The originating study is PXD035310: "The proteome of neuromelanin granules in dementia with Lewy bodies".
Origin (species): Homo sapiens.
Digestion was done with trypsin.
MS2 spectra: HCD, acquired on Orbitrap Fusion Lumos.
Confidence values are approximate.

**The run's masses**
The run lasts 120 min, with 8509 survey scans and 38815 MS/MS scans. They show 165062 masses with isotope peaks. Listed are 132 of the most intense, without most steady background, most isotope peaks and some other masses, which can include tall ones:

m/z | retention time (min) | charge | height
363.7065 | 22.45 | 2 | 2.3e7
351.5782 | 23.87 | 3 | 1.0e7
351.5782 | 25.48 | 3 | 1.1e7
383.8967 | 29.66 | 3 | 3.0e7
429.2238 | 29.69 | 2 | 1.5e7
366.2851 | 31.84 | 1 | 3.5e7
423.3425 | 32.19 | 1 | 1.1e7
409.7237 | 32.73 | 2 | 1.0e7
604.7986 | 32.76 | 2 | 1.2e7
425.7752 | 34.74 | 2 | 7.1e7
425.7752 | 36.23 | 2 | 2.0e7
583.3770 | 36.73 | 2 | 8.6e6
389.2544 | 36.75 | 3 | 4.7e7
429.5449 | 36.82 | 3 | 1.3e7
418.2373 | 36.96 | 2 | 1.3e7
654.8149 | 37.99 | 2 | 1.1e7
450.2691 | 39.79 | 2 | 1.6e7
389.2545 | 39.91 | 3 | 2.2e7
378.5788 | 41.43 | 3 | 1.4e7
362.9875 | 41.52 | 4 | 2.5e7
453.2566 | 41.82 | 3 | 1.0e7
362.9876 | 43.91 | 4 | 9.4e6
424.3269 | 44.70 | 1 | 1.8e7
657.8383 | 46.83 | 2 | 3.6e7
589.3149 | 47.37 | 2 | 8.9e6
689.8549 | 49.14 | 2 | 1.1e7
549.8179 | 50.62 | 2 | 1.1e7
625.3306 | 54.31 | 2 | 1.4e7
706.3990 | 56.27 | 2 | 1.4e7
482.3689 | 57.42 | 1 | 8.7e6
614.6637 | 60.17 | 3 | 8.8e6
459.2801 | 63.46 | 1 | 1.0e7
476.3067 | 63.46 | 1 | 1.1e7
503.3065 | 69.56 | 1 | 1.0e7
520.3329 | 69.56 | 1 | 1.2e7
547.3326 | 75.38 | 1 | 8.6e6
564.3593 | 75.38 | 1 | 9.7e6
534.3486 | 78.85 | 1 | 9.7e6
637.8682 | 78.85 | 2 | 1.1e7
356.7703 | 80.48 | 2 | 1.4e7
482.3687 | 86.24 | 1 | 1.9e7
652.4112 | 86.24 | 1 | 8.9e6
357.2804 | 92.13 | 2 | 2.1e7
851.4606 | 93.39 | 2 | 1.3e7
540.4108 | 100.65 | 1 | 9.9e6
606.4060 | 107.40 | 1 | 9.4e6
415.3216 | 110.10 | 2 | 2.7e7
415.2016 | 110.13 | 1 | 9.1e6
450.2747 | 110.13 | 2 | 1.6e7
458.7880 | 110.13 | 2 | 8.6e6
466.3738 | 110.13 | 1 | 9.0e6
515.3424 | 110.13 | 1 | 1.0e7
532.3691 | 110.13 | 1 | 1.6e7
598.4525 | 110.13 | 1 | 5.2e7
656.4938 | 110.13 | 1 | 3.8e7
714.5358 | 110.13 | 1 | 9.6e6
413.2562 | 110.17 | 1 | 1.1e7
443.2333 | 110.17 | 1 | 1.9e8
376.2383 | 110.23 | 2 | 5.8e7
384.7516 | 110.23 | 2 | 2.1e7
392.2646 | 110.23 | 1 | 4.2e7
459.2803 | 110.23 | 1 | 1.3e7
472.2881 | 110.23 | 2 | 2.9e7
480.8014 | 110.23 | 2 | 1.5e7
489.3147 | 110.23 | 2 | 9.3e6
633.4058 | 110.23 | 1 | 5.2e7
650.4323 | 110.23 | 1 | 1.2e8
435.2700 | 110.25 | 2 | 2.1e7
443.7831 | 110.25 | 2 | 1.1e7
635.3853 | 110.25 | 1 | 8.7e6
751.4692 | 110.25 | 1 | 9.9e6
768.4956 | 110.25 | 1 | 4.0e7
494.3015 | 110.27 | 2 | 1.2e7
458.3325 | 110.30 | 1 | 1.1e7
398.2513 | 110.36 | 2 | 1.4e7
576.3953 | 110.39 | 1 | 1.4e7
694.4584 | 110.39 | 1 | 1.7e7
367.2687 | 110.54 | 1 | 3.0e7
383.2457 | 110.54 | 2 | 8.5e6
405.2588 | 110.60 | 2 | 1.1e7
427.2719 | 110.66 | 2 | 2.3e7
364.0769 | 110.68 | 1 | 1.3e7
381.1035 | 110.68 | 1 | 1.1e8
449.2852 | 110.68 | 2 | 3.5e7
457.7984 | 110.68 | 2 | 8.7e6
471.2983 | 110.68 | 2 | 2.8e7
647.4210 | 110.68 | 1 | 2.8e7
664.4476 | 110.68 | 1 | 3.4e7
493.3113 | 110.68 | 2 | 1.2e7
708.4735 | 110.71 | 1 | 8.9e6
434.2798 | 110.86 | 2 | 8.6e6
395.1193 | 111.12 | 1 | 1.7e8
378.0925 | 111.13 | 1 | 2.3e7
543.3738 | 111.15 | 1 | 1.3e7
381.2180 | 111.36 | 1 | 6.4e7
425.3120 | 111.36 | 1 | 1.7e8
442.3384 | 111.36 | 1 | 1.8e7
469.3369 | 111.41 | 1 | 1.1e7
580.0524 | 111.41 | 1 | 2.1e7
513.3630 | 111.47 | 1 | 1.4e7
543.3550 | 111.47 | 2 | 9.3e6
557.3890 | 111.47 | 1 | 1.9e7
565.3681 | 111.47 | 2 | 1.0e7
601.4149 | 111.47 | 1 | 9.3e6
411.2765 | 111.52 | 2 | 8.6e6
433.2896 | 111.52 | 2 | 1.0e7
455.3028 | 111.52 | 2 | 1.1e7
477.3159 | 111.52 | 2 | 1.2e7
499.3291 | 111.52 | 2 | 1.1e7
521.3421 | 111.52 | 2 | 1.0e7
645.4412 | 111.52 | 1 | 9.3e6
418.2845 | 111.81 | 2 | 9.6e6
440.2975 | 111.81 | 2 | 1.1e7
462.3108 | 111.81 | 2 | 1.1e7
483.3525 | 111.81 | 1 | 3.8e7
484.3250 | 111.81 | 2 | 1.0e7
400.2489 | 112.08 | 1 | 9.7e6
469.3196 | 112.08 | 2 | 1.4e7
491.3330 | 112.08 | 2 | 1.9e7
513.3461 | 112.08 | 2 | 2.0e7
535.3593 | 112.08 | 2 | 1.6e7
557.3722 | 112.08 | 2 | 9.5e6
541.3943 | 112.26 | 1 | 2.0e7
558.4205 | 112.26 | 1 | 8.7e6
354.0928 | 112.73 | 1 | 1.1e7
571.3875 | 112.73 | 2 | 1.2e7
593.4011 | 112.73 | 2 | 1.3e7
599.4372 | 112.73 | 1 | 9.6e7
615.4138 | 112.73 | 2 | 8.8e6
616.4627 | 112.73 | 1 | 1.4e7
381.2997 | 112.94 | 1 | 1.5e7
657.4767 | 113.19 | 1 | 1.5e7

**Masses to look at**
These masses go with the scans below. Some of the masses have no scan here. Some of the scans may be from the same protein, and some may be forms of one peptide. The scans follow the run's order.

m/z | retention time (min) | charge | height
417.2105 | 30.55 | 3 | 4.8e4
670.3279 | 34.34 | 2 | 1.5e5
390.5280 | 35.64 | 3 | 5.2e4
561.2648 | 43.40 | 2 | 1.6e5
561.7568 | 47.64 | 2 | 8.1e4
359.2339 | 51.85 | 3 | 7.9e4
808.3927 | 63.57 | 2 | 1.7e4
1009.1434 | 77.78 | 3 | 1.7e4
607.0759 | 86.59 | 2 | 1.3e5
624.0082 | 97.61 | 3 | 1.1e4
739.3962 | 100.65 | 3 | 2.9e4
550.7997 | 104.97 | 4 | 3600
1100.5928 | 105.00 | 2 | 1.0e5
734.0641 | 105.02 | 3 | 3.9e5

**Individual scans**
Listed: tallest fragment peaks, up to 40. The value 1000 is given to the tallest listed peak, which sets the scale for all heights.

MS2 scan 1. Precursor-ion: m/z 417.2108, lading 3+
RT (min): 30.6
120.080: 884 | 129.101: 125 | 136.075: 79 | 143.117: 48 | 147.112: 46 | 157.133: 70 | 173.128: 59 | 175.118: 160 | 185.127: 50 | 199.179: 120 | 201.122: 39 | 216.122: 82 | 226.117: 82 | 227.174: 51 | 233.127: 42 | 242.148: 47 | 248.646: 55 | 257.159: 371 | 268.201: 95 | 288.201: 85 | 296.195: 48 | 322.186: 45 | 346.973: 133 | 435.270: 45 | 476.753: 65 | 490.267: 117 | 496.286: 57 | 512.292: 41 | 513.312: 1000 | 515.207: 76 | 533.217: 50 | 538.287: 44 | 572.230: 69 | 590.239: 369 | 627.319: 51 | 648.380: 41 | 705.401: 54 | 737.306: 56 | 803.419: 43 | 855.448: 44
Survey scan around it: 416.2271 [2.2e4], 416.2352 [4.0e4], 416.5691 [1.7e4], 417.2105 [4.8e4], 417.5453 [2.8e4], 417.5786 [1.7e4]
Putative peptide: KSSDDGFPQIR
Posterior probability: 99%
Protein: Sialate O-acetylesterase (SIAE, Q9HAT2)
Interpreted peaks: {"immonium F": 120.080, "y1": 175.118, "internal PQ": 226.117, "internal QI": 242.148, "y4-17^2": 248.646, "y4^2": 257.159, "y2": 288.201, "y4-17": 496.286, "y4": 513.312, "b5-18": 515.207, "b5": 533.217, "b6-18": 572.230, "b6": 590.239, "b7": 737.306}

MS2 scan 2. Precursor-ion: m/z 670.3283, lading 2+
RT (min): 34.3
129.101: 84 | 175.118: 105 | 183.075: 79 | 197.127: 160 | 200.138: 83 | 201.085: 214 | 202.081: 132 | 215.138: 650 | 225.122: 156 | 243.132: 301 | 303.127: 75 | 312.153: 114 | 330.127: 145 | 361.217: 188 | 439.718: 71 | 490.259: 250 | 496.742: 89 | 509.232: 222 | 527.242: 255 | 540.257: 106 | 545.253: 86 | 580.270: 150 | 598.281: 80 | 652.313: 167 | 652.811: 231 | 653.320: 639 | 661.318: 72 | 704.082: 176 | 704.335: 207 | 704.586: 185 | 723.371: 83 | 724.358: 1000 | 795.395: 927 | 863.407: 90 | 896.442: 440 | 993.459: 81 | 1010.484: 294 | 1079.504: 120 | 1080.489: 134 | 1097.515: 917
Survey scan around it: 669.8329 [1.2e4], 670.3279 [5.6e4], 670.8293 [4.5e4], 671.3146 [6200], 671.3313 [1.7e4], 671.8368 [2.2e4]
Putative peptide: ELSNTAAYQ(deam)SVR
Posterior probability: 99%
Protein: Sialate O-acetylesterase (SIAE, Q9HAT2)
Interpreted peaks: {"y1": 175.118, "internal SN": 202.081, "a2": 215.138, "b2-18": 225.122, "b2": 243.132, "internal SNT": 303.127, "b3-18": 312.153, "y3": 361.217, "y8-18^2": 439.718, "y4": 490.259, "y9-18^2": 496.742, "b5-18": 527.242, "y10-18^2": 540.257, "b5": 545.253, "b6-18": 598.281, "y5": 653.320, "precursor-18^2": 661.318, "y6": 724.358, "y7": 795.395, "y8": 896.442, "y9-17": 993.459, "y9": 1010.484, "y10-18": 1079.504, "y10-17": 1080.489, "y10": 1097.515}

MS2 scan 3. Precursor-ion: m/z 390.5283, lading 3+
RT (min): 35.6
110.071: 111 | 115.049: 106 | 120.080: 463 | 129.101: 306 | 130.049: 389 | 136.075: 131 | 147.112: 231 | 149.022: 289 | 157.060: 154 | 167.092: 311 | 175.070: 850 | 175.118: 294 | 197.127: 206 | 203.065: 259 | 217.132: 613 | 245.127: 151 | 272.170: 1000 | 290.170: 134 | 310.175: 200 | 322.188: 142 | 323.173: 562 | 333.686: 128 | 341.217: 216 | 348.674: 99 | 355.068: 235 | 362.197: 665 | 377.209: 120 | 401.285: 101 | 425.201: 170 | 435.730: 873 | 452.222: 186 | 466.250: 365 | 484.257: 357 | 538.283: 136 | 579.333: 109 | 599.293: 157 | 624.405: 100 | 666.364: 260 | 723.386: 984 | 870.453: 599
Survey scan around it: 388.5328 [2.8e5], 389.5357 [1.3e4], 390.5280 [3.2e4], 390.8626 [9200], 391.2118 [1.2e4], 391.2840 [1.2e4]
Putative peptide: DSPFGSIH(cam)PR
Posterior probability: 90%
Protein: Sialate O-acetylesterase (SIAE, Q9HAT2)
Interpreted peaks: {"immonium H": 110.071, "immonium F": 120.080, "a2": 175.070, "y1": 175.118, "b2": 203.065, "internal PF-28": 217.132, "internal PF": 245.127, "y2": 272.170, "y4^2": 290.170, "y8^3": 323.173, "y5^2": 333.686, "y6^2": 362.197, "y7^2": 435.730, "internal GSIH(cam)": 452.222, "y3": 466.250, "y8^2": 484.257, "y4": 579.333, "y5": 666.364, "y6": 723.386, "y7": 870.453}

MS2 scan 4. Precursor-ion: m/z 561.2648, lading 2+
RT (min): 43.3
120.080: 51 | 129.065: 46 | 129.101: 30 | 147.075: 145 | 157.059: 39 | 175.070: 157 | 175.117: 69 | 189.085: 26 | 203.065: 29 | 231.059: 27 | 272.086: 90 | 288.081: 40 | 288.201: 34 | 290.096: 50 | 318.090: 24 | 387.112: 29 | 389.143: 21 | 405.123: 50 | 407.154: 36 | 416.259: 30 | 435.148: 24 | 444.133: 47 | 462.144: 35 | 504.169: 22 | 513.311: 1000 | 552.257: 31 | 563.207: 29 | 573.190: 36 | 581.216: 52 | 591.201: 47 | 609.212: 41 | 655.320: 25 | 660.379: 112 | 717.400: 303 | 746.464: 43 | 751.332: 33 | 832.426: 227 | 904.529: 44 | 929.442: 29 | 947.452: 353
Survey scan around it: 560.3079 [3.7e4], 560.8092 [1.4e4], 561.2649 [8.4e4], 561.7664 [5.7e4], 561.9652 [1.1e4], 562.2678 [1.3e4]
Relative to scan 1, the neutral mass is about 128.10 Da lighter. Shared peaks include that scan's y1, y2 and y4. Shifted by that mass: that scan's b5 to 405.123 (b4 here), b6 to 462.144 (b5 here), b7 to 609.212 (b6 here).
Putative peptide: SSDDGFPQIR
Posterior probability: 99%
Protein: Sialate O-acetylesterase (SIAE, Q9HAT2)
Interpreted peaks: {"immonium F": 120.080, "a2": 147.075, "b2-18": 157.059, "b2": 175.070, "y1": 175.117, "internal SD": 203.065, "internal DD": 231.059, "b3-18": 272.086, "internal DDG": 288.081, "y2": 288.201, "b3": 290.096, "internal SDD": 318.090, "b4-18": 387.112, "b4": 405.123, "y3": 416.259, "internal DDGF": 435.148, "b5-18": 444.133, "b5": 462.144, "y4": 513.311, "precursor-18^2": 552.257, "a6": 581.216, "b6-18": 591.201, "b6": 609.212, "y5": 660.379, "y6": 717.400, "y7": 832.426, "y8-18": 929.442, "y8": 947.452}

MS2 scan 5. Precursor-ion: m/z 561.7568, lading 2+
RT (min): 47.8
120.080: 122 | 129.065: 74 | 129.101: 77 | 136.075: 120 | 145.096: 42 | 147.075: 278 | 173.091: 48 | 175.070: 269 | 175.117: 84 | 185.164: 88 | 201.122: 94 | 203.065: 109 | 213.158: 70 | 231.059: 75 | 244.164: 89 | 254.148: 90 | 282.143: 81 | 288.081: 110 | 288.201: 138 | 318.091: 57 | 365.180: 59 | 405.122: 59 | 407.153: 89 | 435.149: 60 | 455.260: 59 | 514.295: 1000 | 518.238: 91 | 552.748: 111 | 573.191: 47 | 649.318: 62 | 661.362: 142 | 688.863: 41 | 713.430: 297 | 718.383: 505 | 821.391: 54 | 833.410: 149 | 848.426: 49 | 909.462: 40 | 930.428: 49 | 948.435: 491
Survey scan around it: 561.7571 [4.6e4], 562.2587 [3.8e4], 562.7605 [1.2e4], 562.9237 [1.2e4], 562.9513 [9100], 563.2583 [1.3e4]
Compared with scan 4, this peptide measures about 0.98 Da heavier. Recurring here: scan 4's b2, b4, y1 and y2. Moved by the same mass: that scan's y4 to 514.295, y5 to 661.362, y6 to 718.383, y7 to 833.410, y8 to 948.435.
Putative peptide: SSDDGFPQ(deam)IR
Posterior probability: 98%
Protein: Sialate O-acetylesterase (SIAE, Q9HAT2)
Interpreted peaks: {"immonium F": 120.080, "a2": 147.075, "b2": 175.070, "y1": 175.117, "internal SD": 203.065, "internal DD": 231.059, "internal DDG": 288.081, "y2": 288.201, "internal SDD": 318.091, "b4": 405.122, "internal DDGF": 435.149, "y4": 514.295, "y9^2": 518.238, "precursor-18^2": 552.748, "y5": 661.362, "y6": 718.383, "y7": 833.410, "y8-18": 930.428, "y8": 948.435}

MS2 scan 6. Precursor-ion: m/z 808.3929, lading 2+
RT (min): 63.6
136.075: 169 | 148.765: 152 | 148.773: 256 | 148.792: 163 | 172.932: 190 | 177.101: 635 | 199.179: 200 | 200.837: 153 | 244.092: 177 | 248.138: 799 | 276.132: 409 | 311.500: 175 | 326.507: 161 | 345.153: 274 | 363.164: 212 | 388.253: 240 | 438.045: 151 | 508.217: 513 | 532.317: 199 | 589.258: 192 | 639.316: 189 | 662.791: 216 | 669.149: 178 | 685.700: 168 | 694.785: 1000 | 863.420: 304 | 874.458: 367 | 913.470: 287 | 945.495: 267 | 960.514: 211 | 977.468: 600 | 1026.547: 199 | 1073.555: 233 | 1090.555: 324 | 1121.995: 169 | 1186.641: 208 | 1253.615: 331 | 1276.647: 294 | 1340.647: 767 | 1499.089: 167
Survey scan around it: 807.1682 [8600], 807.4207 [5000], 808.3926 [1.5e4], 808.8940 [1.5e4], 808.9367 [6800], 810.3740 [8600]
Putative peptide: (cam)-FASYINNDM(ox)VLQK
Posterior probability: 70%
Protein: Sialate O-acetylesterase (SIAE, Q9HAT2), if the peptide is right
Interpreted peaks: {"immonium Y": 136.075, "a1": 177.101, "a2": 248.138, "b2": 276.132, "b3-18": 345.153, "b3": 363.164, "y3": 388.253, "b4-18": 508.217, "b5": 639.316, "y7": 863.420, "y8-64": 913.470, "y8": 977.468, "y9-64": 1026.547, "y9": 1090.555, "y10": 1253.615, "y11-64": 1276.647, "y11": 1340.647}

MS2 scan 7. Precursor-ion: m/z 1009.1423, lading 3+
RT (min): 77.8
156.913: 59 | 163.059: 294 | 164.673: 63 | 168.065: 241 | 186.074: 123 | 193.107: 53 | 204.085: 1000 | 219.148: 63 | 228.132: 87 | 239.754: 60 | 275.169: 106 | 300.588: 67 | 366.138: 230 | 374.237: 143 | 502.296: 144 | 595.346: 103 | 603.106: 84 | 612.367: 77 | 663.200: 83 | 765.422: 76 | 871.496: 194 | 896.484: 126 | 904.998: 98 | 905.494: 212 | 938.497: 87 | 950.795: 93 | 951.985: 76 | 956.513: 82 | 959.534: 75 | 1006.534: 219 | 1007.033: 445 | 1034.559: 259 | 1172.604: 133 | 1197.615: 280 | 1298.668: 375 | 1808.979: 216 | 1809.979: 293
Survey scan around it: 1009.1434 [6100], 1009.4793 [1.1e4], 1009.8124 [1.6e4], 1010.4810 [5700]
Putative peptide: GLLN(HexNAc2Hex5)LTYYQQIQVQK
Posterior probability: 90%
Protein: Sialate O-acetylesterase (SIAE, Q9HAT2)
Interpreted peaks: {"ox HexNAc-2H2O": 168.065, "ox HexNAc-H2O": 186.074, "ox HexNAc": 204.085, "internal LN": 228.132, "y2": 275.169, "ox HexHexNAc": 366.138, "y3": 374.237, "y4": 502.296, "b6-17": 595.346, "b6": 612.367, "y7": 871.496, "Y0^2": 904.998, "Y0^2 isotope": 905.494, "b8": 938.497, "Y1^2": 1006.534, "Y1^2 isotope": 1007.033, "y8": 1034.559, "y9": 1197.615, "y10": 1298.668, "Y0": 1808.979, "Y0 isotope": 1809.979}

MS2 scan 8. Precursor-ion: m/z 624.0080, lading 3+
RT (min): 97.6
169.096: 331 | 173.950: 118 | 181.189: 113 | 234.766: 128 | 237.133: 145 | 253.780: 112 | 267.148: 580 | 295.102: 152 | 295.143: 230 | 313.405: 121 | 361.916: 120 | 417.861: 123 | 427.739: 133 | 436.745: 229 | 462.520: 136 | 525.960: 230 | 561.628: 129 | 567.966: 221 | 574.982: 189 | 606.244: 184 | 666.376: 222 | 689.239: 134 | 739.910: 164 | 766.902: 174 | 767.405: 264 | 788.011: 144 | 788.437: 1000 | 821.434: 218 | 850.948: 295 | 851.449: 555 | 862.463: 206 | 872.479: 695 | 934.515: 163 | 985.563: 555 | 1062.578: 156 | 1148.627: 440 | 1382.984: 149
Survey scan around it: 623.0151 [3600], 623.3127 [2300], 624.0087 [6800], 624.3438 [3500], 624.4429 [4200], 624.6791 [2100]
Putative peptide: FFPFGLVQLSSDLSK(cam)K
Posterior probability: 20%
Next best: FFPFGLVQLSSD(cam)LSKK (15%)
These differ only in where the modification sits.
Protein: Sialate O-acetylesterase (SIAE, Q9HAT2), if the peptide is right
Interpreted peaks (best match): {"a2": 267.148, "b2": 295.143, "y14^3": 525.960, "y15^3": 574.982, "y12^2": 666.376, "y13^2": 739.910, "y14^2": 788.437, "y7": 821.434, "y8": 934.515, "y9": 1062.578}

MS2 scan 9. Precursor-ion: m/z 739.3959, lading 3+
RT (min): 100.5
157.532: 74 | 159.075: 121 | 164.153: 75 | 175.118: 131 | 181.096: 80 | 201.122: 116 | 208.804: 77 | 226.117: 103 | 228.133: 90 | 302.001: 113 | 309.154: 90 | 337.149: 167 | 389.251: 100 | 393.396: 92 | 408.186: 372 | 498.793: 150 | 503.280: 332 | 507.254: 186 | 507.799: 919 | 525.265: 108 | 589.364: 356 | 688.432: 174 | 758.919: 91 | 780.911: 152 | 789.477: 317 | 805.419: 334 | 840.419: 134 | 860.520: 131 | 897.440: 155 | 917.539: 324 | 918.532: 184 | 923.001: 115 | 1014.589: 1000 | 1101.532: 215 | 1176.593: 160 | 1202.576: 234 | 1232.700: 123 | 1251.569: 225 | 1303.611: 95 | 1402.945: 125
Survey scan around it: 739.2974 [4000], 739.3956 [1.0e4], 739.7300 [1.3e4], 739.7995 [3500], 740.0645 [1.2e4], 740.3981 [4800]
Putative peptide: EPAGAVIW(ox)GFGTPGATVTVTLR
Posterior probability: 70%
Protein: Sialate O-acetylesterase (SIAE, Q9HAT2), if the peptide is right
Interpreted peaks: {"internal GT": 159.075, "y1": 175.118, "internal TV": 201.122, "internal PAG": 226.117, "internal GAV": 228.133, "b4-18": 337.149, "y3": 389.251, "b5-18": 408.186, "y10-18^2": 498.793, "b6-18": 507.254, "y10^2": 507.799, "b6": 525.265, "y5": 589.364, "y6": 688.432, "y15-18^2": 780.911, "y7": 789.477, "b8": 840.419, "y8": 860.520, "b9": 897.440, "y9": 917.539, "y18-17^2": 923.001, "y10": 1014.589, "b11": 1101.532, "b12": 1202.576}

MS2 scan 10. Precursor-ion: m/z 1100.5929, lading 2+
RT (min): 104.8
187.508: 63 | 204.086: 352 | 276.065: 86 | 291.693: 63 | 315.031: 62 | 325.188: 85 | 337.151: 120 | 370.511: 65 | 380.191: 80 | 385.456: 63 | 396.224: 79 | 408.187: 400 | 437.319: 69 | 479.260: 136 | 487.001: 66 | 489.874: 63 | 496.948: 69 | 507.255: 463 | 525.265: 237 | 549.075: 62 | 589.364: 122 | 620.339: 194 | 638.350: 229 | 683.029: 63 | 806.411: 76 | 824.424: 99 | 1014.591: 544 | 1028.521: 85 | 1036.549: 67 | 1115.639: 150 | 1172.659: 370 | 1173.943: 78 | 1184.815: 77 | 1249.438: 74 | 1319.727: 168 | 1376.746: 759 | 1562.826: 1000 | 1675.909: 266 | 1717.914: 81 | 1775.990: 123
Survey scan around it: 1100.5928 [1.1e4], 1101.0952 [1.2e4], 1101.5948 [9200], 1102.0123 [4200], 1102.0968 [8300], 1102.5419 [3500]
Putative peptide: EPAGAVIWGFGTPGATVTVTLR
Posterior probability: 90%
Protein: Sialate O-acetylesterase (SIAE, Q9HAT2)
Interpreted peaks: {"b4-18": 337.151, "internal PAGAV": 396.224, "b5-18": 408.187, "b6-18": 507.255, "b6": 525.265, "y5": 589.364, "b7-18": 620.339, "b7": 638.350, "b8-18": 806.411, "b8": 824.424, "y10": 1014.591, "b10": 1028.521, "y11": 1115.639, "y12": 1172.659, "y13": 1319.727, "y14": 1376.746, "y15": 1562.826, "y16": 1675.909}

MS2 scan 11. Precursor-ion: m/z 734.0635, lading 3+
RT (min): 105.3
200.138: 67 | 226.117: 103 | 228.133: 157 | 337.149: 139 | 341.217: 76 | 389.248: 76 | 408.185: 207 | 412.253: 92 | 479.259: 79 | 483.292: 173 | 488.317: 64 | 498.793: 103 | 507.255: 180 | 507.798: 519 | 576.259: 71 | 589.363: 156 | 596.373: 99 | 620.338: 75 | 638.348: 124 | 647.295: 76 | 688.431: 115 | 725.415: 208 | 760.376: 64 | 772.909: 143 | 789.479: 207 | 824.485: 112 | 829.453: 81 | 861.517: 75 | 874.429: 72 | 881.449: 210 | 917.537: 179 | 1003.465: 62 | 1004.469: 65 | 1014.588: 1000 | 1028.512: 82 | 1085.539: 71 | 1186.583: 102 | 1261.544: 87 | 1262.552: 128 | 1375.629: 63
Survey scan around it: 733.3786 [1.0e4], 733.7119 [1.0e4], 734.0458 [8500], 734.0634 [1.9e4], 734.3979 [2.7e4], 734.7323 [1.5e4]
The same neutral mass as scan 10, in a different charge state and at about the same time. Recurring here: that scan's b7, b10, y5 and y10.
Putative peptide: EPAGAVIWGFGTPGATVTVTLR
Posterior probability: 99%
Protein: Sialate O-acetylesterase (SIAE, Q9HAT2)
Interpreted peaks: {"internal PAG": 226.117, "internal GAV": 228.133, "b4-18": 337.149, "internal GAVI": 341.217, "y3": 389.248, "b5-18": 408.185, "y4": 488.317, "y10-18^2": 498.793, "b6-18": 507.255, "y10^2": 507.798, "y5": 589.363, "b7-18": 620.338, "b7": 638.348, "y6": 688.431, "y15-18^2": 772.909, "y7": 789.479, "y16-18^2": 829.453, "b9": 881.449, "y9": 917.537, "y10": 1014.588, "b10": 1028.512, "b11": 1085.539, "b12": 1186.583}

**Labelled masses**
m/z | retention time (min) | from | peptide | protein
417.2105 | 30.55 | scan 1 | KSSDDGFPQIR | SIAE
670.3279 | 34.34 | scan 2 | ELSNTAAYQ(deam)SVR | SIAE
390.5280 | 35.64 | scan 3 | DSPFGSIH(cam)PR | SIAE
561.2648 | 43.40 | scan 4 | SSDDGFPQIR | SIAE
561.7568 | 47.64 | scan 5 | SSDDGFPQ(deam)IR | SIAE
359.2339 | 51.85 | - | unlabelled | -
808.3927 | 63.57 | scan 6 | (cam)-FASYINNDM(ox)VLQK (uncertain) | SIAE, if the peptide is right
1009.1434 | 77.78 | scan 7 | GLLN(HexNAc2Hex5)LTYYQQIQVQK | SIAE
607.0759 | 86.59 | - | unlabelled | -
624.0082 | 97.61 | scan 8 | FFPFGLVQLSSDLSK(cam)K (only a guess) | SIAE, if the peptide is right
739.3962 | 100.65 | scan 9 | EPAGAVIW(ox)GFGTPGATVTVTLR (uncertain) | SIAE, if the peptide is right
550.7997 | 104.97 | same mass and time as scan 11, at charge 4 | EPAGAVIWGFGTPGATVTVTLR | SIAE
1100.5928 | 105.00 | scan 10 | EPAGAVIWGFGTPGATVTVTLR | SIAE
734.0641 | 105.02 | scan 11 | EPAGAVIWGFGTPGATVTVTLR | SIAE

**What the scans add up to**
- Scans 1, 2, 3, 4, 5, 7, 10 and 11: 6 peptides of Sialate O-acetylesterase (SIAE, Q9HAT2). These scans cover residues 41-62, 142-153, 330-340, 370-379 and 419-433 of its 523 residues. Scans 6, 8 and 9 may belong here too.